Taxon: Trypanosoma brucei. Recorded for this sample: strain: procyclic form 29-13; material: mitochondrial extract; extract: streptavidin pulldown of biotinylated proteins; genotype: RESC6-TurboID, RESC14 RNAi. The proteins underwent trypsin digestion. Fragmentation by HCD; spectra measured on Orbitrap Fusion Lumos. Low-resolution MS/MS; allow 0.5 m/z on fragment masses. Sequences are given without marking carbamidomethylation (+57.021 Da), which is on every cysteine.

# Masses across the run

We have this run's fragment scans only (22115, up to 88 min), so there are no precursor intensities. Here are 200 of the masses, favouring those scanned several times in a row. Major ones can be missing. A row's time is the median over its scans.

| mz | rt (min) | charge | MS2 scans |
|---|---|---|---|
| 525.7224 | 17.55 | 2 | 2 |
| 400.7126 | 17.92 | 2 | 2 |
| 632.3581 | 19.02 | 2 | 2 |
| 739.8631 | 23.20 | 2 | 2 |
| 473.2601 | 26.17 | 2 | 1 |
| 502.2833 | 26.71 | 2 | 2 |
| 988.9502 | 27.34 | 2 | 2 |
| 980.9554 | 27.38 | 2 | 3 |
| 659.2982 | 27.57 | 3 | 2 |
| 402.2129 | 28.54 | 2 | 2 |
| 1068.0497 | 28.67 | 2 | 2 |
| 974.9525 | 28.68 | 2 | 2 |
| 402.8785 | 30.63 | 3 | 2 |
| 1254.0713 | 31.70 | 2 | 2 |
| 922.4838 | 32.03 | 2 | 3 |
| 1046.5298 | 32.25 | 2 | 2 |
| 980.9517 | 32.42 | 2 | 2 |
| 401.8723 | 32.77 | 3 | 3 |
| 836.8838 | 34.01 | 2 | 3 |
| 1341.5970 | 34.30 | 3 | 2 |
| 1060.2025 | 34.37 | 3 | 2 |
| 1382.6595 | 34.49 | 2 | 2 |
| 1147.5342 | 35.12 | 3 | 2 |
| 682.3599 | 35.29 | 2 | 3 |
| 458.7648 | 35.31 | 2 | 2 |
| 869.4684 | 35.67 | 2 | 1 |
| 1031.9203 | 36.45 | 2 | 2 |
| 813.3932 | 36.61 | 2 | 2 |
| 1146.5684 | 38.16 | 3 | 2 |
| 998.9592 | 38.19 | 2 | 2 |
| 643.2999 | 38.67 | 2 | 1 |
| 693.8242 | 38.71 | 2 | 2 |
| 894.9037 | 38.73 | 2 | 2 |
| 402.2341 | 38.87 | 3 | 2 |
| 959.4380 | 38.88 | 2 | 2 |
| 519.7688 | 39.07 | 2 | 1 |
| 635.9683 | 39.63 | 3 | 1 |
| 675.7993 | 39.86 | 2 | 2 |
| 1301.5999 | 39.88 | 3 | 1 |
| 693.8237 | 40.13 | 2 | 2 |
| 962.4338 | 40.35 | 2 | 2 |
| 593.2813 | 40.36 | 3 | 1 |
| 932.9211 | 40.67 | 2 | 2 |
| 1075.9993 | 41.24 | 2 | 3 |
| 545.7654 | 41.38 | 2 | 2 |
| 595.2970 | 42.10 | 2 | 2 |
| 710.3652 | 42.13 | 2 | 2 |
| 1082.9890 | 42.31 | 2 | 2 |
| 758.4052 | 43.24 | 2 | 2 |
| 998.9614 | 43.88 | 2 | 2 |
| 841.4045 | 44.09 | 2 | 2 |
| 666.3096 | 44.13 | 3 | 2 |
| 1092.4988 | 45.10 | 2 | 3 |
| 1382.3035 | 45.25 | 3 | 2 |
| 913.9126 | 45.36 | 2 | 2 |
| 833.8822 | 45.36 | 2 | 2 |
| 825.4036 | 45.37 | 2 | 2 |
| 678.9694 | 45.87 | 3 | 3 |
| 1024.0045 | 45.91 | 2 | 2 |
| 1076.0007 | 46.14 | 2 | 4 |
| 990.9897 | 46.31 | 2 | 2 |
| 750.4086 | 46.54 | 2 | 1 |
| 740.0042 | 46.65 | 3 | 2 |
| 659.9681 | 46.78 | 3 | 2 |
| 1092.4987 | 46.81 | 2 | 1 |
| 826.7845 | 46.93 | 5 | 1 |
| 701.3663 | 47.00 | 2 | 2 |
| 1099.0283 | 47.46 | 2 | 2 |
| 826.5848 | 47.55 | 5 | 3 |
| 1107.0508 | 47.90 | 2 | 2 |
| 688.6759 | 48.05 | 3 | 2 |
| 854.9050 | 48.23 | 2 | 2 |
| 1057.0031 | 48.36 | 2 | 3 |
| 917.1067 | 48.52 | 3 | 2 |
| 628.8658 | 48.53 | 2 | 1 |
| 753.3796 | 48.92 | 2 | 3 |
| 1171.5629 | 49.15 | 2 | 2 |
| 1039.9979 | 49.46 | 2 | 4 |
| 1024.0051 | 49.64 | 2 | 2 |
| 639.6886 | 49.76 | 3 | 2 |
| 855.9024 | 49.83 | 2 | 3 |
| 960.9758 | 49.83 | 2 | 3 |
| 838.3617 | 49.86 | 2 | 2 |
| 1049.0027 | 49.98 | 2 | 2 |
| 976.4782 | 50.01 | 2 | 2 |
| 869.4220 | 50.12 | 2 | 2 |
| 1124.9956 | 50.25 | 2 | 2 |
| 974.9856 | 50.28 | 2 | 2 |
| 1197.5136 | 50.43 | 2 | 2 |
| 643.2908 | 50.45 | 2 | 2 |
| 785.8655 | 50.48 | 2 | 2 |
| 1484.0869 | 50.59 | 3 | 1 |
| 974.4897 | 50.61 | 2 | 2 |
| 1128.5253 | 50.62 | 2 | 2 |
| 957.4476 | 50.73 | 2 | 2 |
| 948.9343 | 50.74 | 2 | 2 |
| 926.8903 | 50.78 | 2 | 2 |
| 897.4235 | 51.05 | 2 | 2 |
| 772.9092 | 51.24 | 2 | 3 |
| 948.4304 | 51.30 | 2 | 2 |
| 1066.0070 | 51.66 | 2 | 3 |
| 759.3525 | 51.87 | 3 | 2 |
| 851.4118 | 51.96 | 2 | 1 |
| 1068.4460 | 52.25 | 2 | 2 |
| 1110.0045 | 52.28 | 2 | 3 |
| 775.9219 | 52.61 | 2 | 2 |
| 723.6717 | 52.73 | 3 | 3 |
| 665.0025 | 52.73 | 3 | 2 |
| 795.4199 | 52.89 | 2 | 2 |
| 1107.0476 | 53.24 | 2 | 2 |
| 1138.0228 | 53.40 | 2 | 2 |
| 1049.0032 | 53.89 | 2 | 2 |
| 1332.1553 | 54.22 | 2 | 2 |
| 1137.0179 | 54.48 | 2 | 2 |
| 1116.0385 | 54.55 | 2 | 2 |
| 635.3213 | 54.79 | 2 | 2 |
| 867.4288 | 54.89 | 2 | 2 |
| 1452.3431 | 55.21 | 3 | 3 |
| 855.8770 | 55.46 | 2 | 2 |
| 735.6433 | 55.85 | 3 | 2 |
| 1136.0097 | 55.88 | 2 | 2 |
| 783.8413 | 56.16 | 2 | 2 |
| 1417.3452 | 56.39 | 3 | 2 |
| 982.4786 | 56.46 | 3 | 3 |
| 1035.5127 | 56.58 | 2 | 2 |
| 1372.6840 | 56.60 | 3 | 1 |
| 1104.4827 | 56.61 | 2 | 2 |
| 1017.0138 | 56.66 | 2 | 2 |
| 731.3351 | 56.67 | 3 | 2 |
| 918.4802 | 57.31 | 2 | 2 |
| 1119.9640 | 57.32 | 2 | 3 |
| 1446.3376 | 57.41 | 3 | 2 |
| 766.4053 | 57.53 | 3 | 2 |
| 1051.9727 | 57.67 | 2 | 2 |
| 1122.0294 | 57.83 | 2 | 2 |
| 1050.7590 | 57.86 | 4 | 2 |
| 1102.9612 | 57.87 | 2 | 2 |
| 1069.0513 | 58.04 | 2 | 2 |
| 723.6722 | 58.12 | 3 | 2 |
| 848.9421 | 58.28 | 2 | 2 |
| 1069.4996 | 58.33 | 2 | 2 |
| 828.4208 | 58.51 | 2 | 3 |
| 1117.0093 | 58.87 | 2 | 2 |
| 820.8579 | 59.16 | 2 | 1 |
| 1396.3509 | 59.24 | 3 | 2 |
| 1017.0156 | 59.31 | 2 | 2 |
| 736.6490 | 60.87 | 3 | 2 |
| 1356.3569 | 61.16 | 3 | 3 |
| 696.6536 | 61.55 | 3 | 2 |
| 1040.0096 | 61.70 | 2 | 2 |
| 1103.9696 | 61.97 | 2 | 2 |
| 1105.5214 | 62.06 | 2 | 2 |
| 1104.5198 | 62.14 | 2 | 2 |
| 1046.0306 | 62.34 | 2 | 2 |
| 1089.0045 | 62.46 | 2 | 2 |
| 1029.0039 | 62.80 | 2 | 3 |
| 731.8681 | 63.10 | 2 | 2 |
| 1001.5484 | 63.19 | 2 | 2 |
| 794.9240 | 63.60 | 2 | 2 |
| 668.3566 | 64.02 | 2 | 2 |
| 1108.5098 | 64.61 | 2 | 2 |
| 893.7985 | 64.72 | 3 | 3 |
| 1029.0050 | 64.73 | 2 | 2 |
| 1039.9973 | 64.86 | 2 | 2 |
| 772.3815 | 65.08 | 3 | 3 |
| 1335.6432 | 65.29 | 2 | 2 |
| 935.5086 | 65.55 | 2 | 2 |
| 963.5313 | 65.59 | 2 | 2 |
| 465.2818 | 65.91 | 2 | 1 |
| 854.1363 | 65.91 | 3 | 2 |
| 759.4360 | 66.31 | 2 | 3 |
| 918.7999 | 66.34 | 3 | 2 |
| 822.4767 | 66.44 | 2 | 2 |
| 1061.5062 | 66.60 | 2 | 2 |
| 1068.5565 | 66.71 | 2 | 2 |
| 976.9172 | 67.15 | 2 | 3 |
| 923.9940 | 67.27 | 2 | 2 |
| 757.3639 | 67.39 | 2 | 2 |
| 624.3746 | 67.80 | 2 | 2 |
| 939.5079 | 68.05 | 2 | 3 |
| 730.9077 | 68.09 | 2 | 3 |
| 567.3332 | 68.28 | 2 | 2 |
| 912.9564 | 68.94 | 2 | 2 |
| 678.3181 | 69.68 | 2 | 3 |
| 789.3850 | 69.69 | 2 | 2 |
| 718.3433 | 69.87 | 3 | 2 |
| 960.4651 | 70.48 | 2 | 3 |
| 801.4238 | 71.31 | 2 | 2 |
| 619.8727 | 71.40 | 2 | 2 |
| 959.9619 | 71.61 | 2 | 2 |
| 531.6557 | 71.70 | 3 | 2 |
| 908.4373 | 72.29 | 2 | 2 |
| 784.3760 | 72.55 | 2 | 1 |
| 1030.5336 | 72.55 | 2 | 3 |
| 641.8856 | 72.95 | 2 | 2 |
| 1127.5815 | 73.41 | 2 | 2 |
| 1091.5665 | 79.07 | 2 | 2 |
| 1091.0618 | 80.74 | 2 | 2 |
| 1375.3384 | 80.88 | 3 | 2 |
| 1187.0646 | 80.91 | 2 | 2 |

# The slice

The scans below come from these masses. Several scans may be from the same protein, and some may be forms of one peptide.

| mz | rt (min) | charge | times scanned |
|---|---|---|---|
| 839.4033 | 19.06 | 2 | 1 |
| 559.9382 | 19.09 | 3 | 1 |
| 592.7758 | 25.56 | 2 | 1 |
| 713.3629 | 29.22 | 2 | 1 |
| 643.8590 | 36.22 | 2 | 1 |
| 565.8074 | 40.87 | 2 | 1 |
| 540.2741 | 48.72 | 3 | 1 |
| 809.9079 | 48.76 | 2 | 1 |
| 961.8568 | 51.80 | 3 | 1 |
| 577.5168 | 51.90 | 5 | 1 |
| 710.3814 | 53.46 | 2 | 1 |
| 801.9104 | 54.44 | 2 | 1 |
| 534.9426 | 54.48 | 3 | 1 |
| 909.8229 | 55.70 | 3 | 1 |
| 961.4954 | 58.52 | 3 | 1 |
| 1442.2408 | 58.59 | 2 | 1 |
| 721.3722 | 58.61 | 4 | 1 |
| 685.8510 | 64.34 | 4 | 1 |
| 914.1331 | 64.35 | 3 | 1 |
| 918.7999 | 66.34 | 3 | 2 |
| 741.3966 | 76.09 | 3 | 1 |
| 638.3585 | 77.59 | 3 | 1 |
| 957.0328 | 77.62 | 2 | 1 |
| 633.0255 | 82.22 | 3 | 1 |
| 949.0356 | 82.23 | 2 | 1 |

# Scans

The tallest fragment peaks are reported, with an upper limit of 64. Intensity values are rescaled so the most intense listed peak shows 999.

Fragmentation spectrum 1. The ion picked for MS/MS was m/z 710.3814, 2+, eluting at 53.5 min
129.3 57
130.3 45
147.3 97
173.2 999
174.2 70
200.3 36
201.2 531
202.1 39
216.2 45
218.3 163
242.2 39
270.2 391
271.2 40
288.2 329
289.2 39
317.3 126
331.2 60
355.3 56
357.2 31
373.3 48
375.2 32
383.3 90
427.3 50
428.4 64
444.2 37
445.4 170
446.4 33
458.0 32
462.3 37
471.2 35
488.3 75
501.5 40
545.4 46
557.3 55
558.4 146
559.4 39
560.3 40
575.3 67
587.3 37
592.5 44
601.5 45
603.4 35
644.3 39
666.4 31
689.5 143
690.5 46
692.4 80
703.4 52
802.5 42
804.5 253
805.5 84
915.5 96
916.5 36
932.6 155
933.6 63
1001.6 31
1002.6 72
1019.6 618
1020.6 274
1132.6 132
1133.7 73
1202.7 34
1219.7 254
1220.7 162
Fragment annotation: y1+ (147.3), a2+ (173.2), y2-H2O+ (200.3), b2+ (201.2), y2+ (218.3), b3-H2O+ (270.2), b3+ (288.2), y3+ (317.3), a4+ (373.3), b4-H2O+ (383.3), y4-H2O+ (427.3), y4-NH3+ (428.4), y4+ (445.4), y4+ M+1 (446.4), b5+ (488.3), y5+ (558.4), y5+ M+1 (559.4), y6+ (689.5), y6+ M+1 (690.5), y7+ (804.5), y7+ M+1 (805.5), y8-NH3+ (915.5), y8-NH3+ M+1 (916.5), y8+ (932.6), y8+ M+1 (933.6), y9-H2O+ (1001.6), y9-NH3+ (1002.6), y9+ (1019.6), y9+ M+1 (1020.6), y10+ (1132.6), y10+ M+1 (1133.7), y11+ (1219.7), y11+ M+1 (1220.7)
Likeliest peptide: SLSLSQDMLQVAK - very high

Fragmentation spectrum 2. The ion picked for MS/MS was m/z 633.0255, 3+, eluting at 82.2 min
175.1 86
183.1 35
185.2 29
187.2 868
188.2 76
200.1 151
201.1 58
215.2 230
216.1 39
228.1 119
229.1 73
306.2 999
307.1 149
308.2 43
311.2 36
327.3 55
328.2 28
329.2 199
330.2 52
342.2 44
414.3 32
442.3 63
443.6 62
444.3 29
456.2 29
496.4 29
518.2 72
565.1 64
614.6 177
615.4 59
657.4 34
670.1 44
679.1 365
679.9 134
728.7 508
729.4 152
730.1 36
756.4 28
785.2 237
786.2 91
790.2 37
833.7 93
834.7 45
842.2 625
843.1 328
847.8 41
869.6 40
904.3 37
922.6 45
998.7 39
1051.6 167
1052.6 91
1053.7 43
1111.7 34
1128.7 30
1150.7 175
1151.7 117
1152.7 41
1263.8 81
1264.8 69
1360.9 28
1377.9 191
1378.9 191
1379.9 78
Fragment annotation: y1+ (175.1), a2+ (187.2), b2+ (215.2), y2+ (306.2), b3-H2O+ (311.2), b3+ (329.2), a4+ (414.3), b4+ (442.3), y4+ (518.2), y9++ (565.1), y10++ (614.6), y5-NH3+ (657.4), y11++ (679.1), y12++ (728.7), b13-H2O++ (730.1), y6-NH3+ (756.4), y13++ (785.2), y14++ (842.2), y7-NH3+ (869.6), y9+ (1128.7)
Likeliest peptide: TLNLVEVLELVRPDMR - very high

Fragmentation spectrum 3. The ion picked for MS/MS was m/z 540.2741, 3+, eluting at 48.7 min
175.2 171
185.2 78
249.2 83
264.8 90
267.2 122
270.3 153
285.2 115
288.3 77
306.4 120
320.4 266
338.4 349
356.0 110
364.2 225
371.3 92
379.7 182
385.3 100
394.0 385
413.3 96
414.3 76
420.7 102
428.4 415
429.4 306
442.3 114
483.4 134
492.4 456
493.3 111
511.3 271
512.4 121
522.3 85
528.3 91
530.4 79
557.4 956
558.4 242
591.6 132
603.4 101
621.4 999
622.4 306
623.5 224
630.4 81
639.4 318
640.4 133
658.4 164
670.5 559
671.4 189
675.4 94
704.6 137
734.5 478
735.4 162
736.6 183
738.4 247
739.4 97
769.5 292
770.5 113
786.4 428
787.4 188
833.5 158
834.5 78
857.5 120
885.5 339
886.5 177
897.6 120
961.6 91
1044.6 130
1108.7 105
Fragment annotation: y1+ (175.2), y2-H2O+ (270.3), y2+ (288.3), b6++ (394.0), y4+ (492.4), b4+ (511.3), b4+ M+1 (512.4), y5-H2O+ (603.4), y5+ (621.4), y5+ M+1 (622.4), a5+ (630.4), b5+ (658.4), y6+ (734.5), y6+ M+1 (735.4), y12++ (736.6), b6+ (786.4), b6+ M+1 (787.4), y7+ (833.5), y7+ M+1 (834.5), b7+ (885.5), b7+ M+1 (886.5), y8+ (961.6), y9+ (1108.7)
Likeliest peptide: FPEHFQVIEGM(+15.99)IR - very high

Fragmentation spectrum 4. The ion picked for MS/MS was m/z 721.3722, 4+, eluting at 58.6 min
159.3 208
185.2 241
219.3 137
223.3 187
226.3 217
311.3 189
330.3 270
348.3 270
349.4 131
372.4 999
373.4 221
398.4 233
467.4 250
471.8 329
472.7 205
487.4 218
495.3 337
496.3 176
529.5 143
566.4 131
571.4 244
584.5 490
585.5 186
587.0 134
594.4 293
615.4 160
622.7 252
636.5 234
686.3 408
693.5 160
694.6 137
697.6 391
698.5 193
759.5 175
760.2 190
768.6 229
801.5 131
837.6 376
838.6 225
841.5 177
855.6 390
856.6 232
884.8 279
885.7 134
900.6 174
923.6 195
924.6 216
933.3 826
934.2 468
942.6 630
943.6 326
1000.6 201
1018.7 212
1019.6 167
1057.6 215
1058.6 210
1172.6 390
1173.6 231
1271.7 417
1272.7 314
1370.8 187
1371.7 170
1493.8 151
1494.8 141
Fragment annotation: immonium W (159.3), y3+ (372.4), y3+ M+1 (373.4), b4+ (398.4), y8++ (471.8), y4+ (487.4), y9++ (529.5), b5-H2O+ (566.4), b5+ (584.5), b5+ M+1 (585.5), y10++ (587.0), y5+ (615.4), y16+++ (622.7), y11++ (636.5), y12++ (686.3), b6+ (697.6), b6+ M+1 (698.5), y13++ (759.5), b7+ (768.6), b8-H2O+ (837.6), b8+ (855.6), b8+ M+1 (856.6), y15++ (884.8), y16++ (933.3), y8+ (942.6), y8+ M+1 (943.6), b9-H2O+ (1000.6), b9+ (1018.7), y9+ (1057.6), y10+ (1172.6), y10+ M+1 (1173.6), y11+ (1271.7), y11+ M+1 (1272.7), y12+ (1370.8), y12+ M+1 (1371.7)
Likeliest peptide: KVVAWLASYPSYFVVDDPTEKDPQK - very high

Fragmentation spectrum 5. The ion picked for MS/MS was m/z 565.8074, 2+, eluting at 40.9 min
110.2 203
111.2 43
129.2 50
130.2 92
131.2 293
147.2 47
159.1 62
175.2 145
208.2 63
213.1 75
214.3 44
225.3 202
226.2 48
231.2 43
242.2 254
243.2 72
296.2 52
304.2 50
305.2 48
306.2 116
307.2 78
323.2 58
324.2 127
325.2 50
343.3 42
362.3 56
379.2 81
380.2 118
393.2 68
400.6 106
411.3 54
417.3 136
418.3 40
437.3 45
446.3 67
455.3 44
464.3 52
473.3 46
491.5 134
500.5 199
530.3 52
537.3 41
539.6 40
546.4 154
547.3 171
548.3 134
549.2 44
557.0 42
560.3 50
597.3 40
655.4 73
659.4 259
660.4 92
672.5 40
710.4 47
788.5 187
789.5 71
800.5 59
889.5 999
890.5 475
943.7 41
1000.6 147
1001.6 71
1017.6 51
Fragment annotation: y1+ (175.2), b2-NH3+ (225.3), b2+ (242.2), y2+ (304.2), b3+ (343.3), y3+ (417.3), y3+ M+1 (418.3), b4-NH3+ (455.3), y8-H2O++ (500.5), y4+ (546.4), precursor-H2O++ (557.0), y5+ (659.4), y5+ M+1 (660.4), y6+ (788.5), y6+ M+1 (789.5), y7+ (889.5), y7+ M+1 (890.5), y8-NH3+ (1000.6), y8-NH3+ M+1 (1001.6), y8+ (1017.6)
Likeliest peptide: LQTELELER - very high

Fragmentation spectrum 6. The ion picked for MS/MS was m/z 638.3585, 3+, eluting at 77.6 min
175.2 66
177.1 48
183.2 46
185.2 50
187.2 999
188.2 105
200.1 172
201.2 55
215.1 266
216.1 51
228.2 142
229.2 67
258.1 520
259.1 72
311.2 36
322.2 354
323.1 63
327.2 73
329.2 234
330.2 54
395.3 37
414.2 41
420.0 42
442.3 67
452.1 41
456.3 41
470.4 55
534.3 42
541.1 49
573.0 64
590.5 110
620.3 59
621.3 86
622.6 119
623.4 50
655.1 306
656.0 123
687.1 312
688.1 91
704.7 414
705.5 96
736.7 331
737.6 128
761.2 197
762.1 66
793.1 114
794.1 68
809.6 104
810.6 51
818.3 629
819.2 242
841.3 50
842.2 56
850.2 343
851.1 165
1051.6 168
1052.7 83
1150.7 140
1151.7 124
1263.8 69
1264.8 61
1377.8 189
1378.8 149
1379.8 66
Against scan 2, this peptide measures about 16.00 Da heavier. The peaks in common include scan 2's b2+, b3+, b4+ and y1+. Shifted by that mass, divided by the ion's charge: scan 2's y2+ to 322.2, y4+ to 534.3, y9++ to 573.0, y10++ to 622.6, y11++ to 687.1.
Fragment annotation: y1+ (175.2), a2+ (187.2), b2+ (215.1), b3-H2O+ (311.2), y2+ (322.2), b3+ (329.2), y6++ (395.3), a4+ (414.2), b4+ (442.3), y4+ (534.3), y9++ (573.0), y10++ (622.6), y11++ (687.1), y12++ (736.7), y13++ (793.1), y14++ (850.2)
Likeliest peptide: TLNLVEVLELVRPDM(+15.99)R - very high

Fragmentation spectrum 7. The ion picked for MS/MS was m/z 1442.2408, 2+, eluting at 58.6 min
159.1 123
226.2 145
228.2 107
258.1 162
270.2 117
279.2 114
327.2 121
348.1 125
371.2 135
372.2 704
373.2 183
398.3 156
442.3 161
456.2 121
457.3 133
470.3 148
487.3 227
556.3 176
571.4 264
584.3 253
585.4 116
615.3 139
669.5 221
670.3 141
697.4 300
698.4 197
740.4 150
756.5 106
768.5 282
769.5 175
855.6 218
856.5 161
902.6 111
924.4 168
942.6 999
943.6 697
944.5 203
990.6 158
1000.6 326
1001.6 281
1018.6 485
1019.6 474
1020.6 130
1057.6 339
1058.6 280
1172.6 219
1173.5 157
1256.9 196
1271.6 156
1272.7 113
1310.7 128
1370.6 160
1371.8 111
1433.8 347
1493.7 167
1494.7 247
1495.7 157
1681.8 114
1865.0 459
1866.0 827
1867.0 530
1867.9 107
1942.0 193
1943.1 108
Fragment annotation: immonium W (159.1), b2+ (228.2), y2-NH3+ (258.1), b3+ (327.2), y3+ (372.2), y3+ M+1 (373.2), b4+ (398.3), y4-NH3+ (470.3), y4+ (487.3), a5+ (556.3), b5+ (584.3), b5+ M+1 (585.4), y5+ (615.3), a6+ (669.5), b6+ (697.4), b7+ (768.5), b7+ M+1 (769.5), b8+ (855.6), y8+ (942.6), y8+ M+1 (943.6), a9+ (990.6), b9-H2O+ (1000.6), b9+ (1018.6), y9+ (1057.6), y9+ M+1 (1058.6), y10+ (1172.6), y10+ M+1 (1173.5), y11+ (1271.6), y11+ M+1 (1272.7), y12+ (1370.6), y12+ M+1 (1371.8), b13-H2O+ (1494.7), b13-H2O+ M+1 (1495.7), y16+ (1865.0)
Likeliest peptide: KVVAWLASYPSYFVVDDPTEKDPQK at M+1 - very high

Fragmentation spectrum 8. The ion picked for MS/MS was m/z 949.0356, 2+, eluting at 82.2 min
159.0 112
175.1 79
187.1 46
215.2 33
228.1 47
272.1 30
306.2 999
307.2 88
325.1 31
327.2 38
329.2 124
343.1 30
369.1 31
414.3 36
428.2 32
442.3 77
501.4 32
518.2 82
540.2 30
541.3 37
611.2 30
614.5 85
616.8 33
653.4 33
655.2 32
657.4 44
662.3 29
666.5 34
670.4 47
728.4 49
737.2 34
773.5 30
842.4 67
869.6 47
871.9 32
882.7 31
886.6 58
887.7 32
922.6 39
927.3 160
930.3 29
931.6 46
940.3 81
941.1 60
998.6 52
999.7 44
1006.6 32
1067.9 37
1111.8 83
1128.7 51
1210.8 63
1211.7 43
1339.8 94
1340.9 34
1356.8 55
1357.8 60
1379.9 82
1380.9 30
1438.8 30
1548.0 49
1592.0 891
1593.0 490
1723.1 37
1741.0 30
The same neutral mass as scan 2, in a different charge state and at about the same time. The peaks in common include that scan's b3+, b4+, y1+, y2+, y4+, y9+, y10++ and y12++.
Fragment annotation: y1+ (175.1), a2+ (187.1), b2+ (215.2), y2+ (306.2), b3+ (329.2), a4+ (414.3), b4+ (442.3), y4+ (518.2), b5+ (541.3), y10++ (614.5), b6-NH3+ (653.4), y5-NH3+ (657.4), b6+ (670.4), y12++ (728.4), y6+ (773.5), y7-NH3+ (869.6), b8+ (882.7), y7+ (886.6), y7+ M+1 (887.7), precursor-H2O++ (940.3), y8-NH3+ (998.6), y9+ (1128.7), y10-NH3+ (1210.8), y10-NH3+ M+1 (1211.7), y11-NH3+ (1339.8), y11-NH3+ M+1 (1340.9), y11+ (1356.8), b12+ (1379.9), b12+ M+1 (1380.9), y12-NH3+ (1438.8), b14+ (1592.0), b14+ M+1 (1593.0), b15+ (1723.1)
Likeliest peptide: TLNLVEVLELVRPDMR - very high

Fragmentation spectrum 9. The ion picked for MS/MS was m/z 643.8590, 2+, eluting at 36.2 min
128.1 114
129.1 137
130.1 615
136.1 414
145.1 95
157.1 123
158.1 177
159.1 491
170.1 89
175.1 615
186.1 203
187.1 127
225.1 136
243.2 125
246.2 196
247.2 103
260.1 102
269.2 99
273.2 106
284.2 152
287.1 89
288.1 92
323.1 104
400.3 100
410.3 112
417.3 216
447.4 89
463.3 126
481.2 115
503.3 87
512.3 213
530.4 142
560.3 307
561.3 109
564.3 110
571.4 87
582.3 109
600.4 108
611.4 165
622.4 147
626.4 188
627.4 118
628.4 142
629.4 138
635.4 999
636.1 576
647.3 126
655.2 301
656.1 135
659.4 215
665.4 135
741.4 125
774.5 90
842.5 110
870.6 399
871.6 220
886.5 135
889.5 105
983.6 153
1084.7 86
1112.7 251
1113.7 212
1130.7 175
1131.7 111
Compared with scan 5, this peptide measures about 156.10 Da heavier. The peaks in common include scan 5's y1+, y3+, y5+ and y7+.
Fragment annotation: a1+ (129.1), y1-H2O+ (157.1), y1-NH3+ (158.1), y1+ (175.1), y2-NH3+ (287.1), y3-NH3+ (400.3), y3+ (417.3), b4-H2O+ (481.2), a5+ (600.4), b5-NH3+ (611.4), b5+ (628.4), y5+ (659.4), b6+ (741.4), a7+ (842.5), b7+ (870.6), b7+ M+1 (871.6), y7+ (889.5), b8+ (983.6), a9+ (1084.7), b9+ (1112.7), y9+ (1130.7), y9+ M+1 (1131.7)
Likeliest peptide: RLQTELELER - very high

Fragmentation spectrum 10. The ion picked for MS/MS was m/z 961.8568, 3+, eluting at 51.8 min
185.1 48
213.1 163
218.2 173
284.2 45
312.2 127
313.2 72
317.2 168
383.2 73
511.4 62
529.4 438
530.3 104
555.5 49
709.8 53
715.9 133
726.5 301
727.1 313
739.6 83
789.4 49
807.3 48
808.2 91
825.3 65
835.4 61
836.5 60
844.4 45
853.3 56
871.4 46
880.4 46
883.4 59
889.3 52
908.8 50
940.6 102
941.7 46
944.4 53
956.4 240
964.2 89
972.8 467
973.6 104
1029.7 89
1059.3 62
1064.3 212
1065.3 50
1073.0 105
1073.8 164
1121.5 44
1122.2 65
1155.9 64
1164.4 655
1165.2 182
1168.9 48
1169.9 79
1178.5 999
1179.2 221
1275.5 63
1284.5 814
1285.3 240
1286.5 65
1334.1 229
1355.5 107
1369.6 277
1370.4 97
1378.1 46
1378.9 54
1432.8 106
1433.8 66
Fragment annotation: y2+ (218.2), y3+ (317.2), y5-H2O+ (511.4), y5+ (529.4), y5+ M+1 (530.3), b10++ (555.5), b19+++ (715.9), b13++ (726.5), y7+ (739.6), b14++ (808.2), y9+ (940.6), y9+ M+1 (941.7), b17++ (972.8), b18++ (1029.7), y20++ or b19-H2O++ (1064.3), b19++ (1073.0), b20++ (1121.5), b21++ (1178.5), b23++ (1284.5), b24++ (1334.1), y25-H2O++ (1355.5), b25++ (1369.6), y13+ (1432.8)
Likeliest peptide: RRPPHLAPLALNDYTLDNSPIPDVAK - very high

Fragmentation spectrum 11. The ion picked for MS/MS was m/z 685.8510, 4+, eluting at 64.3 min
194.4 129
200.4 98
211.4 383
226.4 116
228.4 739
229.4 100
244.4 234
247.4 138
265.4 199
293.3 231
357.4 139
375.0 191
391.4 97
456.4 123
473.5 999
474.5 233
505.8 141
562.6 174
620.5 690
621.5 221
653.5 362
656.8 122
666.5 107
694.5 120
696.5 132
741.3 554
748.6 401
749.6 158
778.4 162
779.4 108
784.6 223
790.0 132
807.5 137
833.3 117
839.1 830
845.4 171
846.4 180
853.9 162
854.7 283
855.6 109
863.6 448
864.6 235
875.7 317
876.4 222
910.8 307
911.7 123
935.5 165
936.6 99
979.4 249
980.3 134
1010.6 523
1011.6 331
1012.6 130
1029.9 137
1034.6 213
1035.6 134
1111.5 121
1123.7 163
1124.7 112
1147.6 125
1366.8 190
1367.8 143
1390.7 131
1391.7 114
Fragment annotation: b2+ (228.4), y6++ (375.0), b3+ (391.4), y4-NH3+ or y11+++ (456.4), y4+ (473.5), y4+ M+1 (474.5), y9++ (562.6), y5+ (620.5), y5+ M+1 (621.5), y16+++ (653.5), b5-NH3+ (666.5), y18+++ (741.3), y6+ (748.6), y6+ M+1 (749.6), b6+ (784.6), y13++ (790.0), y7+ (863.6), y7+ M+1 (864.6), y15++ (910.8), y16++ (979.4), y8+ (1010.6), y8+ M+1 (1011.6), y17++ (1029.9), b8+ (1034.6), b8+ M+1 (1035.6), y18++ (1111.5), y9+ (1123.7), y9+ M+1 (1124.7), y11+ (1366.8), y11+ M+1 (1367.8)
Likeliest peptide: VQYEYTHIQVINELFDKFPSNR - very high

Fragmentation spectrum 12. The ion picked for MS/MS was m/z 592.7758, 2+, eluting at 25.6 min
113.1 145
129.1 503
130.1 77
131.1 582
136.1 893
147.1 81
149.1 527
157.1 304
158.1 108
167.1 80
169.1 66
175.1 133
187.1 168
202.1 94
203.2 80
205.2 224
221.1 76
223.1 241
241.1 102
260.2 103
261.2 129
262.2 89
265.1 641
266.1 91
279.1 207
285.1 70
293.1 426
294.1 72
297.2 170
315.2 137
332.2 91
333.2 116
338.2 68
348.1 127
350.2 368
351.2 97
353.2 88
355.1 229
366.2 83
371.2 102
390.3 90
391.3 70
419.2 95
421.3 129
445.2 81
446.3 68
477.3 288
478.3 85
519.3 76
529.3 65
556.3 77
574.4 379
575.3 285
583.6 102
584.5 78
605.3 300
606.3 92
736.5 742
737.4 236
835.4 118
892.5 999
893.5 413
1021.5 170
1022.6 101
Fragment annotation: y1-H2O+ (157.1), y1+ (175.1), y2+ (262.2), a2+ (265.1), b2+ (293.1), b3-H2O+ (332.2), b3+ (350.2), b3+ M+1 (351.2), y3+ (390.3), a4+ (421.3), y4+ (477.3), y4+ M+1 (478.3), y5+ (605.3), y5+ M+1 (606.3), y6+ (736.5), y6+ M+1 (737.4), y7+ (835.4), y8+ (892.5), y8+ M+1 (893.5), y9+ (1021.5), y9+ M+1 (1022.6)
Likeliest peptide: YEGVMQSQSR - very high

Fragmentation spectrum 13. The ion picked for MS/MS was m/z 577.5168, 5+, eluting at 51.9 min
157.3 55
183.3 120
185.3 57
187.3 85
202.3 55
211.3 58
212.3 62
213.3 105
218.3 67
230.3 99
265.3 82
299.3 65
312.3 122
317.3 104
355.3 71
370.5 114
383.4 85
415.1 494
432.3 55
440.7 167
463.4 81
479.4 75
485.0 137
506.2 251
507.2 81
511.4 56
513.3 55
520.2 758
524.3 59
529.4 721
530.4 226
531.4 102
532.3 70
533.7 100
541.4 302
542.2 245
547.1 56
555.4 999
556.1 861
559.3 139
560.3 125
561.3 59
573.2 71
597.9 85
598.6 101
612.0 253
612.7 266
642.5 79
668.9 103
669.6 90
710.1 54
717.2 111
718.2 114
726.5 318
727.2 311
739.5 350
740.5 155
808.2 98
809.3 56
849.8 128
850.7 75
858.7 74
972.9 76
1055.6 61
Same neutral mass as scan 10, at another charge and at about the same time. Recurring here: scan 10's b10++, b13++, b14++, b17++, y2+, y3+, y5+ and y7+.
Fragment annotation: b2++ (157.3), y2+ (218.3), y5++ (265.3), y3-H2O+ (299.3), y3+ (317.3), y7++ or b6-H2O++ (370.5), b7++ (415.1), y4+ (432.3), b8++ (463.4), b13+++ (485.0), b9++ (520.2), y5+ (529.4), y5+ M+1 (530.4), b10++ (555.4), b11++ (612.0), y6+ (642.5), b12++ (668.9), y13++ or b13-H2O++ (717.2), b13++ (726.5), y7+ (739.5), y7+ M+1 (740.5), b14++ (808.2), b15++ (858.7), b17++ (972.9), y10+ (1055.6)
Likeliest peptide: RRPPHLAPLALNDYTLDNSPIPDVAK - very high

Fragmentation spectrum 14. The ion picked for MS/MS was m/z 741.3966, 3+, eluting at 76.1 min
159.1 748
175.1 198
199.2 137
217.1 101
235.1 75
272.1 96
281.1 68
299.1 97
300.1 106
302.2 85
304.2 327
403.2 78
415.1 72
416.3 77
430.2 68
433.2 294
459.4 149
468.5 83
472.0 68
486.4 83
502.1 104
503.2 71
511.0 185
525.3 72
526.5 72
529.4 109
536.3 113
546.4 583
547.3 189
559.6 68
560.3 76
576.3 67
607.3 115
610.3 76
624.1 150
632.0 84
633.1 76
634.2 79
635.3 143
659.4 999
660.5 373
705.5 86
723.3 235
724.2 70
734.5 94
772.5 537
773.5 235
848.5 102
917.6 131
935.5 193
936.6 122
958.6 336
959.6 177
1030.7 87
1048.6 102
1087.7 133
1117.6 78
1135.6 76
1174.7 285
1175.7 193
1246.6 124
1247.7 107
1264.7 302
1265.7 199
Fragment annotation: immonium W (159.1), y1+ (175.1), y3++ (217.1), b3+ (302.2), y2+ (304.2), y3+ (433.2), b9-H2O++ (459.4), b9++ (468.5), b5+ (536.3), y4+ (546.4), y4+ M+1 (547.3), b11-H2O++ (559.6), a6+ (607.3), b12-H2O++ (624.1), y5+ (659.4), y5+ M+1 (660.5), b7+ (734.5), y6+ (772.5), y6+ M+1 (773.5), b8+ (848.5), b9-H2O+ (917.6), b9+ (935.5), b9+ M+1 (936.6), y7+ (958.6), y7+ M+1 (959.6), b10-H2O+ (1030.7), b10+ (1048.6), y8+ (1087.7), b11-H2O+ (1117.6), b11+ (1135.6), y9+ (1174.7), y9+ M+1 (1175.7), b12-H2O+ (1246.6), b12-H2O+ M+1 (1247.7), b12+ (1264.7), b12+ M+1 (1265.7)
Likeliest peptide: MGLPHVVNSLSEWLILEER - very high

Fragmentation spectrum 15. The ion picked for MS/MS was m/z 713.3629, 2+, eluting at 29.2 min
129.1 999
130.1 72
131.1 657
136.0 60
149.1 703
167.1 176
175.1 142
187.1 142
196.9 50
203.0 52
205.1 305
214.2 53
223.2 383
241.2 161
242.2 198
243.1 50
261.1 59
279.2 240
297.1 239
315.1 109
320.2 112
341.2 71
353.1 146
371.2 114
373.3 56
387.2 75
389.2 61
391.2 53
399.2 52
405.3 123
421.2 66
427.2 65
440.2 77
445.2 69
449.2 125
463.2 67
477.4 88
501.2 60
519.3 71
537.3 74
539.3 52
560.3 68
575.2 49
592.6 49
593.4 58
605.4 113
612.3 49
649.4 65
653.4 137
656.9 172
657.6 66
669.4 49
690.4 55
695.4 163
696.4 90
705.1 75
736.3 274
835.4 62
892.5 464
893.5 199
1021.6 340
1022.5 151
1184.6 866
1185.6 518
Against scan 12, the neutral mass is about 241.17 Da heavier. The peaks in common include scan 12's y1+, y4+, y5+, y6+, y7+, y8+ and y9+.
Fragment annotation: immonium Y (136.0), y1+ (175.1), a2+ (214.2), b2+ (242.2), y3-NH3+ (373.3), b3-H2O+ (387.2), b3+ (405.3), y4+ (477.4), y5+ (605.4), y11++ (656.9), b6+ (690.4), y6+ (736.3), y7+ (835.4), y8+ (892.5), y8+ M+1 (893.5), y9+ (1021.6), y9+ M+1 (1022.5), y10+ (1184.6), y10+ M+1 (1185.6)
Likeliest peptide: LKYEGVMQSQSR - very high

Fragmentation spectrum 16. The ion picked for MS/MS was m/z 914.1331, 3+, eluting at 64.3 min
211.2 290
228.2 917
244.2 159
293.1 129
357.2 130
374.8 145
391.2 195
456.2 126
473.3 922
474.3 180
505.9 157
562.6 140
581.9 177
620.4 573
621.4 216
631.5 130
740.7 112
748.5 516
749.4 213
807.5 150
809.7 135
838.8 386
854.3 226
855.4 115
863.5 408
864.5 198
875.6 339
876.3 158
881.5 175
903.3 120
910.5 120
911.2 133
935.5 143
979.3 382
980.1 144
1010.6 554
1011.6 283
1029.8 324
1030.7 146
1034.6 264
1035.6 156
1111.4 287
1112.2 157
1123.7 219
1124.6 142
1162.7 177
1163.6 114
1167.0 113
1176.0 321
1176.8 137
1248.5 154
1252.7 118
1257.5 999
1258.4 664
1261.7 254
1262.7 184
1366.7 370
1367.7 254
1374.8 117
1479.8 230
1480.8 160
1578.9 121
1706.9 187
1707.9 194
Same neutral mass as scan 11, in a different charge state and at about the same time. Recurring here: that scan's y8+, y9+, y9++, y11+, y15++, y16++, y17++ and y18++.
Fragment annotation: b2-NH3+ (211.2), b2+ (228.2), y6++ (374.8), b3+ (391.2), y4-NH3+ or y11+++ (456.2), y4+ (473.3), y4+ M+1 (474.3), y8++ (505.9), y9++ (562.6), b9++ (581.9), y5+ (620.4), y5+ M+1 (621.4), b10++ (631.5), y12++ (740.7), y6+ (748.5), y6+ M+1 (749.4), b13++ (809.7), y20+++ (838.8), y14++ (854.3), y7+ (863.5), y7+ M+1 (864.5), y21+++ (881.5), y15++ (910.5), y16++ (979.3), y8+ (1010.6), y8+ M+1 (1011.6), y17++ (1029.8), b8+ (1034.6), b8+ M+1 (1035.6), y18++ (1111.4), y9+ (1123.7), y9+ M+1 (1124.6), b9+ (1162.7), b9+ M+1 (1163.6), y19++ (1176.0), y10+ (1252.7), y20++ (1257.5), b10+ (1261.7), b10+ M+1 (1262.7), y11+ (1366.7), y11+ M+1 (1367.7), b11+ (1374.8), y12+ (1479.8), y12+ M+1 (1480.8), y13+ (1578.9), y14+ (1706.9), y14+ M+1 (1707.9)
Likeliest peptide: VQYEYTHIQVINELFDKFPSNR - very high

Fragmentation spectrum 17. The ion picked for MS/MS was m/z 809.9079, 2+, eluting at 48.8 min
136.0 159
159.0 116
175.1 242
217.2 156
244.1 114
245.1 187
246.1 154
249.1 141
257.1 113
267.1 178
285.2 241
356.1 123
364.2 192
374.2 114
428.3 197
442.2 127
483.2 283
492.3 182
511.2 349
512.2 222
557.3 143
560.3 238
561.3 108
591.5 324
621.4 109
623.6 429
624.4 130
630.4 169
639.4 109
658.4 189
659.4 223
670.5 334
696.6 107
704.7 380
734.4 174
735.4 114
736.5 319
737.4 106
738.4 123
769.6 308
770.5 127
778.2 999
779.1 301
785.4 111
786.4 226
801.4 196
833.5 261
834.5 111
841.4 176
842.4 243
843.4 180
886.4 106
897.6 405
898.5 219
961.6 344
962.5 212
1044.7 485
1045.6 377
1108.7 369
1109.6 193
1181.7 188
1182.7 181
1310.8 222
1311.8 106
The same neutral mass as scan 3, in a different charge state and at about the same time. Shared peaks include scan 3's y1+, y4+, y5+, y6+, y7+, y8+, y9+ and y12++.
Fragment annotation: y1+ (175.1), a2+ (217.2), b2+ (245.1), b3-H2O+ (356.1), b3+ (374.2), a4+ (483.2), y4+ (492.3), b4+ (511.2), y5+ (621.4), y10++ (623.6), a5+ (630.4), b5+ (658.4), y6+ (734.4), y12++ (736.5), b6+ (786.4), y7+ (833.5), y7+ M+1 (834.5), y8+ (961.6), y8+ M+1 (962.5), y9+ (1108.7)
Likeliest peptide: FPEHFQVIEGM(+15.99)IR - very high

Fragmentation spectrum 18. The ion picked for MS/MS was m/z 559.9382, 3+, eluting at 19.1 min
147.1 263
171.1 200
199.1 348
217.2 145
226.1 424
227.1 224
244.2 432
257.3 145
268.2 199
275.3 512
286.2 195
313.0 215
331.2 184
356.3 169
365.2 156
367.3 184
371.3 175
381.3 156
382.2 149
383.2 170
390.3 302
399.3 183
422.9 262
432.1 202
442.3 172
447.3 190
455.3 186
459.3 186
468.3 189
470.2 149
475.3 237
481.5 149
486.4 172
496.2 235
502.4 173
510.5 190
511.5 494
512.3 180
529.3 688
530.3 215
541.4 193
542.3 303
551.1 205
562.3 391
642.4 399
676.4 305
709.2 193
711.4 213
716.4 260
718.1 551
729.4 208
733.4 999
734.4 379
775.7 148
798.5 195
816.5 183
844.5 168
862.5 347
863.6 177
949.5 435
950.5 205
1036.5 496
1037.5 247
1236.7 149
Fragment annotation: y1+ (147.1), b3++ (171.1), b2-H2O+ (226.1), b2+ (244.2), y2-H2O+ (257.3), y2+ (275.3), b7++ (365.2), y7++ (367.3), y3+ (390.3), y8++ (432.1), b4+ (442.3), y9++ (475.3), b5+ (529.3), b5+ M+1 (530.3), y5+ (562.3), b6+ (642.4), y6+ (676.4), b7-H2O+ (711.4), y7-NH3+ (716.4), y14++ (718.1), b7+ (729.4), y7+ (733.4), y7+ M+1 (734.4), y15++ (775.7), b8-H2O+ (798.5), b8+ (816.5), y8+ (862.5), y8+ M+1 (863.6), y9+ (949.5), y9+ M+1 (950.5), y10+ (1036.5), y10+ M+1 (1037.5), y12+ (1236.7)
Likeliest peptide: KDPTSLSSEGNGDDKK - very high

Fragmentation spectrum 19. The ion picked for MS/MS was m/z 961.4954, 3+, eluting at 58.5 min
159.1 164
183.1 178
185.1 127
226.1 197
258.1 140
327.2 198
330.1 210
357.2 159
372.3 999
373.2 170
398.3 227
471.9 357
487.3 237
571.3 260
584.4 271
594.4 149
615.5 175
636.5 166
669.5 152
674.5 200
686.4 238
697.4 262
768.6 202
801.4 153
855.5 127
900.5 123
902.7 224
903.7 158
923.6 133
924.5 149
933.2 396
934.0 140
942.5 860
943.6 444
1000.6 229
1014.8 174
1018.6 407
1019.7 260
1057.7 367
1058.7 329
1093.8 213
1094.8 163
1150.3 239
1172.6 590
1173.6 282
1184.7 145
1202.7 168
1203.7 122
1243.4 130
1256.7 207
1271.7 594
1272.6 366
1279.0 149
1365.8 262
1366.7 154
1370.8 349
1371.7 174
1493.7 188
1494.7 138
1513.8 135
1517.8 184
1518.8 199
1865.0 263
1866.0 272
Same neutral mass as scan 4, at another charge and at about the same time. Recurring here: that scan's y8+, y8++, y9+, y10+, y11+, y11++, y12+ and y16++.
Fragment annotation: immonium W (159.1), y2-NH3+ (258.1), b3+ (327.2), y3+ (372.3), y3+ M+1 (373.2), b4+ (398.3), y8++ (471.9), y4+ (487.3), b5+ (584.4), y5+ (615.5), y11++ (636.5), a6+ (669.5), b12-H2O++ (674.5), b6+ (697.4), b7+ (768.6), b8+ (855.5), y16++ (933.2), y8+ (942.5), y8+ M+1 (943.6), b9-H2O+ (1000.6), y17++ (1014.8), b9+ (1018.6), y9+ (1057.7), y19++ (1093.8), y20++ (1150.3), y10+ (1172.6), y10+ M+1 (1173.6), b11-H2O+ (1184.7), b11+ (1202.7), b11+ M+1 (1203.7), y21++ (1243.4), y11+ (1271.7), y11+ M+1 (1272.6), y22++ (1279.0), b12+ (1365.8), b12+ M+1 (1366.7), y12+ (1370.8), y12+ M+1 (1371.7), y13+ (1517.8), y13+ M+1 (1518.8), y16+ (1865.0), y16+ M+1 (1866.0)
Likeliest peptide: KVVAWLASYPSYFVVDDPTEKDPQK - very high

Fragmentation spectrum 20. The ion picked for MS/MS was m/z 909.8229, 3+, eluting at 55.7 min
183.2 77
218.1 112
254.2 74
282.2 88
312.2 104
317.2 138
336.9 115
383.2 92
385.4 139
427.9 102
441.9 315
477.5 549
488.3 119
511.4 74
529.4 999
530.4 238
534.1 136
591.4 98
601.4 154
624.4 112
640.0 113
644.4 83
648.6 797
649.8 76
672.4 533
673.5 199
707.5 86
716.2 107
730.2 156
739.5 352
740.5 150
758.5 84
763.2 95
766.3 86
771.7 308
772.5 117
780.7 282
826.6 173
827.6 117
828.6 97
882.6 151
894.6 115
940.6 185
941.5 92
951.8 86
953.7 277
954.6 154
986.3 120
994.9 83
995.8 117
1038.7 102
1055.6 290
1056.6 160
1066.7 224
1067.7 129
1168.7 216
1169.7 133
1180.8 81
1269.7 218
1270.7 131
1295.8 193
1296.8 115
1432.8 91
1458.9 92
Compared with scan 13, this peptide measures about 156.10 Da lighter. The peaks in common include scan 13's y2+, y3+, y5+, y7+ and y10+. Shifted by that mass, divided by the ion's charge: scan 13's b7++ to 336.9 (b6++ here), b8++ to 385.4 (b7++ here), b9++ to 441.9 (b8++ here), b10++ to 477.5 (b9++ here), b11++ to 534.1 (b10++ here).
Fragment annotation: y2+ (218.1), b2+ (254.2), y3+ (317.2), b6++ (336.9), b7++ (385.4), b8++ (441.9), b9++ (477.5), b4+ (488.3), y5-H2O+ (511.4), y5+ (529.4), y5+ M+1 (530.4), b10++ (534.1), b5+ (601.4), y6-H2O+ (624.4), a6+ (644.4), b12++ (648.6), b6+ (672.4), b6+ M+1 (673.5), b13++ (730.2), y7+ (739.5), y7+ M+1 (740.5), b14-H2O++ (771.7), b14++ (780.7), y8+ (826.6), y8+ M+1 (827.6), b8+ (882.6), b16++ (894.6), y9+ (940.6), y9+ M+1 (941.5), b17++ (951.8), b9+ (953.7), b9+ M+1 (954.6), b18++ (994.9), a10+ (1038.7), y10+ (1055.6), y10+ M+1 (1056.6), b10+ (1066.7), b10+ M+1 (1067.7), y11+ (1168.7), y11+ M+1 (1169.7), b11+ (1180.8), y12+ (1269.7), y12+ M+1 (1270.7), b12+ (1295.8), b12+ M+1 (1296.8), y13+ (1432.8), b13+ (1458.9)
Likeliest peptide: RPPHLAPLALNDYTLDNSPIPDVAK - very high

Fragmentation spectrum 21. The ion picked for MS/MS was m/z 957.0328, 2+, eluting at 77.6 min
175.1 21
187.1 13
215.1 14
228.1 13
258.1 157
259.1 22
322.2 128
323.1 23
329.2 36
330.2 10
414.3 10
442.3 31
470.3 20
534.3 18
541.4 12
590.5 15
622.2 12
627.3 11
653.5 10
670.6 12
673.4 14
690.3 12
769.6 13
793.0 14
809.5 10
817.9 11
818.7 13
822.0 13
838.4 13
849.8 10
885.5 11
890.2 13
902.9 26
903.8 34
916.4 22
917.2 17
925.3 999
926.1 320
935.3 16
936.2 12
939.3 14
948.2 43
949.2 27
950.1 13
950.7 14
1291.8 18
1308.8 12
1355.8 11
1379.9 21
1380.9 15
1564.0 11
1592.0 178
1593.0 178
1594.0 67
Same neutral mass as scan 6, in a different charge state and at about the same time. Recurring here: that scan's b3+, b4+, y1+, y2+ and y4+.
Fragment annotation: y1+ (175.1), y2+ (322.2), b3+ (329.2), b4+ (442.3), y4+ (534.3), precursor-H2O++ (948.2), b12+ (1379.9), b12+ M+1 (1380.9), b14+ (1592.0), b14+ M+1 (1593.0)
Likeliest peptide: TLNLVEVLELVRPDM(+15.99)R - very high

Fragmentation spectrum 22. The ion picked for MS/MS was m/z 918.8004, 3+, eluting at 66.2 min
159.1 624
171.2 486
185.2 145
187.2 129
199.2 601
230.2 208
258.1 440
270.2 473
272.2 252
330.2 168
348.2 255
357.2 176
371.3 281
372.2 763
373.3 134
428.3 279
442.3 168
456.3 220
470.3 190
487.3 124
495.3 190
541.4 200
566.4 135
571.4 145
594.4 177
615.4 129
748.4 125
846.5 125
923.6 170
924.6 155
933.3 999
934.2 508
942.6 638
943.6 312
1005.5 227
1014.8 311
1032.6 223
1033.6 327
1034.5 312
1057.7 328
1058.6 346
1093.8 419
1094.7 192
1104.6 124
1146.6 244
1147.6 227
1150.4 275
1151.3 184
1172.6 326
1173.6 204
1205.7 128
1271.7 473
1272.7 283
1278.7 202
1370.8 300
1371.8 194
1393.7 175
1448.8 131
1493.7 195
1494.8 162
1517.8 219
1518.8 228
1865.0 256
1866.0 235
Against scan 4, the neutral mass is about 128.08 Da lighter. Recurring here: scan 4's y4+, y5+, y8+, y9+, y10+, y11+, y12+ and y16++. Shifted by that mass: scan 4's b4+ to 270.2 (b3+ here), b5+ to 456.3 (b4+ here).
Fragment annotation: immonium W (159.1), a2+ (171.2), b2+ (199.2), b3+ (270.2), y3+ (372.2), y3+ M+1 (373.3), b4+ (456.3), y4-NH3+ (470.3), y4+ (487.3), a5+ (541.4), y5+ (615.4), y16++ (933.3), y8+ (942.6), y8+ M+1 (943.6), y17++ (1014.8), y9+ (1057.7), y19++ (1093.8), y20++ (1150.4), y10+ (1172.6), y10+ M+1 (1173.6), y11+ (1271.7), y11+ M+1 (1272.7), y22++ (1278.7), y12+ (1370.8), y12+ M+1 (1371.8), y13+ (1517.8), y13+ M+1 (1518.8), y16+ (1865.0), y16+ M+1 (1866.0)
Likeliest peptide: VVAWLASYPSYFVVDDPTEKDPQK - very high

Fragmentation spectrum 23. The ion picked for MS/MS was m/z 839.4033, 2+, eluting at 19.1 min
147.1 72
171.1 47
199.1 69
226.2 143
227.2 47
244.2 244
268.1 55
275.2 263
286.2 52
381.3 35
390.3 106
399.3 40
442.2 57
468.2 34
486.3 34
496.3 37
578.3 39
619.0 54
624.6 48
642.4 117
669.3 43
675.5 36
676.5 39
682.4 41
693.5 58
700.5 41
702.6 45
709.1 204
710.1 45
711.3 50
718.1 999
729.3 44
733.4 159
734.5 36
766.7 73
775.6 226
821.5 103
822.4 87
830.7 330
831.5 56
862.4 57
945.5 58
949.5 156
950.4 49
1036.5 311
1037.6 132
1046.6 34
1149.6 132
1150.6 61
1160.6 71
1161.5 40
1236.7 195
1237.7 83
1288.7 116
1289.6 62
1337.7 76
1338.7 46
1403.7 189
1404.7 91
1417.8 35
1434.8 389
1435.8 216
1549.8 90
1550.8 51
The same neutral mass as scan 18, in a different charge state and at about the same time. Recurring here: that scan's y6+, y7+, y8+, y9+, y10+, y12+, y14++ and y15++.
Fragment annotation: y1+ (147.1), b2-H2O+ (226.2), b2+ (244.2), y2+ (275.2), y3+ (390.3), b4+ (442.2), y12++ (619.0), b6-H2O+ (624.6), b6+ (642.4), y13++ (669.3), y6+ (676.5), y14-H2O++ (709.1), b7-H2O+ (711.3), y14++ (718.1), b7+ (729.3), y7+ (733.4), y7+ M+1 (734.5), y15++ (775.6), precursor-H2O++ (830.7), y8+ (862.4), b9+ (945.5), y9+ (949.5), y9+ M+1 (950.4), y10+ (1036.5), y10+ M+1 (1037.6), y11+ (1149.6), y11+ M+1 (1150.6), y12+ (1236.7), y12+ M+1 (1237.7), b13+ (1288.7), b13+ M+1 (1289.6), y13+ (1337.7), y13+ M+1 (1338.7), b14+ (1403.7), b14+ M+1 (1404.7), y14-NH3+ (1417.8), y14+ (1434.8), y14+ M+1 (1435.8), y15+ (1549.8), y15+ M+1 (1550.8)
Likeliest peptide: KDPTSLSSEGNGDDKK - very high

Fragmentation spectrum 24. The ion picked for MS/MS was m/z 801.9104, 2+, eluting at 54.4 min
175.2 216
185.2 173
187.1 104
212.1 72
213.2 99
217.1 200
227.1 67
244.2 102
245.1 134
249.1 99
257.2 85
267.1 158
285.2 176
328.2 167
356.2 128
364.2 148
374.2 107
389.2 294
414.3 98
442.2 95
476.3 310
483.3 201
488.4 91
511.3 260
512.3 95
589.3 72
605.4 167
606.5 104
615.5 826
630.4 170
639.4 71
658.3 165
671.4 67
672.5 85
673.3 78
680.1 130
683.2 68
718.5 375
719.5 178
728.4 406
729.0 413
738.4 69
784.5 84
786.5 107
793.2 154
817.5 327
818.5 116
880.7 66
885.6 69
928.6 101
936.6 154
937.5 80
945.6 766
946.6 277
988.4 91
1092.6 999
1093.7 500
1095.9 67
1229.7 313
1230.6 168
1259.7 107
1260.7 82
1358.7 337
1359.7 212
Relative to scan 3, the neutral mass is about 15.99 Da lighter. Shared peaks include scan 3's b4+, b5+, b6+, b7+ and y1+. Moved by the same mass: scan 3's y4+ to 476.3, y5+ to 605.4, y6+ to 718.5, y7+ to 817.5, y8+ to 945.6.
Fragment annotation: y1+ (175.2), a2+ (217.1), b2-H2O+ (227.1), b2+ (245.1), b3-H2O+ (356.2), b3+ (374.2), y4+ (476.3), a4+ (483.3), b4+ (511.3), b4+ M+1 (512.3), y5+ (605.4), y10++ (615.5), a5+ (630.4), b5+ (658.3), y11++ (680.1), y6+ (718.5), y6+ M+1 (719.5), y12++ (728.4), b6+ (786.5), precursor-H2O++ (793.2), y7+ (817.5), y7+ M+1 (818.5), b7+ (885.6), y8-NH3+ (928.6), y8+ (945.6), y8+ M+1 (946.6), y9+ (1092.6), y9+ M+1 (1093.7), y10+ (1229.7), y10+ M+1 (1230.6), y11+ (1358.7), y11+ M+1 (1359.7)
Likeliest peptide: FPEHFQVIEGMIR - very high

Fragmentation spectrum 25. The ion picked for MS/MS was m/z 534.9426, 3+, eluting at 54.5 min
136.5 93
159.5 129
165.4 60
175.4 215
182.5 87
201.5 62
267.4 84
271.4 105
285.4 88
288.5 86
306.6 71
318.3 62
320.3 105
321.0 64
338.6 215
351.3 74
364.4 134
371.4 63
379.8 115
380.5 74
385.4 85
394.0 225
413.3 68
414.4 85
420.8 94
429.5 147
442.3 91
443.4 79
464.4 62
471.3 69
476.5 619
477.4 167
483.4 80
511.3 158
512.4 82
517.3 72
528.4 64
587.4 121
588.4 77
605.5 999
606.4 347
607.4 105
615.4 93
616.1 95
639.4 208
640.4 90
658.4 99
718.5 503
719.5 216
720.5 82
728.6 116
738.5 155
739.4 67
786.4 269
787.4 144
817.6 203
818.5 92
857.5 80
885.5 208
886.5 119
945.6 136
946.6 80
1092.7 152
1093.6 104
Same neutral mass as scan 24, in a different charge state and at about the same time. Shared peaks include that scan's y4+, y5+, y6+, y7+, y8+, y9+, y10++ and y12++.
Fragment annotation: b6++ (394.0), y8-H2O++ (464.4), y4+ (476.5), y4+ M+1 (477.4), a4+ (483.4), b4+ (511.3), y5-H2O+ (587.4), y5+ (605.5), y5+ M+1 (606.4), y10++ (615.4), b5+ or b11++ (658.4), y6+ (718.5), y6+ M+1 (719.5), y12++ (728.6), b6+ (786.4), b6+ M+1 (787.4), y7+ (817.6), y7+ M+1 (818.5), b7+ (885.5), b7+ M+1 (886.5), y8+ (945.6), y8+ M+1 (946.6), y9+ (1092.7), y9+ M+1 (1093.6)
Likeliest peptide: FPEHFQVIEGMIR - very high

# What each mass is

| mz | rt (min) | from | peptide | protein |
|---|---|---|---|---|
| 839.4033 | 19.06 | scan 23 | KDPTSLSSEGNGDDKK | Uncharacterized protein (Q585M2) |
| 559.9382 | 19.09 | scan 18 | KDPTSLSSEGNGDDKK | Uncharacterized protein (Q585M2) |
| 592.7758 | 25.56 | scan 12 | YEGVMQSQSR | Uncharacterized protein (Q585M2) |
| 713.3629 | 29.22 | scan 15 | LKYEGVMQSQSR | Uncharacterized protein (Q585M2) |
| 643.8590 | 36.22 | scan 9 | RLQTELELER | Uncharacterized protein (Q585M2) |
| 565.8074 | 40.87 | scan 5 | LQTELELER | Uncharacterized protein (Q585M2) |
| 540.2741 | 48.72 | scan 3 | FPEHFQVIEGM(+15.99)IR | Uncharacterized protein (Q585M2) |
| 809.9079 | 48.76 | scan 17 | FPEHFQVIEGM(+15.99)IR | Uncharacterized protein (Q585M2) |
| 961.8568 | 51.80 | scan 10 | RRPPHLAPLALNDYTLDNSPIPDVAK | Uncharacterized protein (Q585M2) |
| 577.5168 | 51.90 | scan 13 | RRPPHLAPLALNDYTLDNSPIPDVAK | Uncharacterized protein (Q585M2) |
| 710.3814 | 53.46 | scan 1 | SLSLSQDMLQVAK | Uncharacterized protein (Q585M2) |
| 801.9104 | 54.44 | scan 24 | FPEHFQVIEGMIR | Uncharacterized protein (Q585M2) |
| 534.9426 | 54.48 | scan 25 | FPEHFQVIEGMIR | Uncharacterized protein (Q585M2) |
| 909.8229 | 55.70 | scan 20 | RPPHLAPLALNDYTLDNSPIPDVAK | Uncharacterized protein (Q585M2) |
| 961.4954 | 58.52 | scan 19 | KVVAWLASYPSYFVVDDPTEKDPQK | Uncharacterized protein (Q585M2) |
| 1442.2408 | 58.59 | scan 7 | KVVAWLASYPSYFVVDDPTEKDPQK at M+1 | Uncharacterized protein (Q585M2) |
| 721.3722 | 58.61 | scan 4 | KVVAWLASYPSYFVVDDPTEKDPQK | Uncharacterized protein (Q585M2) |
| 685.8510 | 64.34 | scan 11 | VQYEYTHIQVINELFDKFPSNR | Uncharacterized protein (Q585M2) |
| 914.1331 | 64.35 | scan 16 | VQYEYTHIQVINELFDKFPSNR | Uncharacterized protein (Q585M2) |
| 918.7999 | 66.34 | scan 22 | VVAWLASYPSYFVVDDPTEKDPQK | Uncharacterized protein (Q585M2) |
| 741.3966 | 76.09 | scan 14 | MGLPHVVNSLSEWLILEER | Uncharacterized protein (Q585M2) |
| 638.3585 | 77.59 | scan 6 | TLNLVEVLELVRPDM(+15.99)R | Uncharacterized protein (Q585M2) |
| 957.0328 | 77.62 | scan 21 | TLNLVEVLELVRPDM(+15.99)R | Uncharacterized protein (Q585M2) |
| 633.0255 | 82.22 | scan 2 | TLNLVEVLELVRPDMR | Uncharacterized protein (Q585M2) |
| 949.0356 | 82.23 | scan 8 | TLNLVEVLELVRPDMR | Uncharacterized protein (Q585M2) |

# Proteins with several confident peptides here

- Scans 1, 2, 3, 4, 5, 6, 7, 8, 9, 10, 11, 12, 13, 14, 15, 16, 17, 18, 19, 20, 21, 22, 23, 24 and 25: 14 peptides of Uncharacterized protein (Tb06.28P18.1040, Q585M2). These scans cover residues 246-284, 333-345, 352-367, 398-435, 441-465, 512-530, 540-549 and 585-596 of its 602 residues.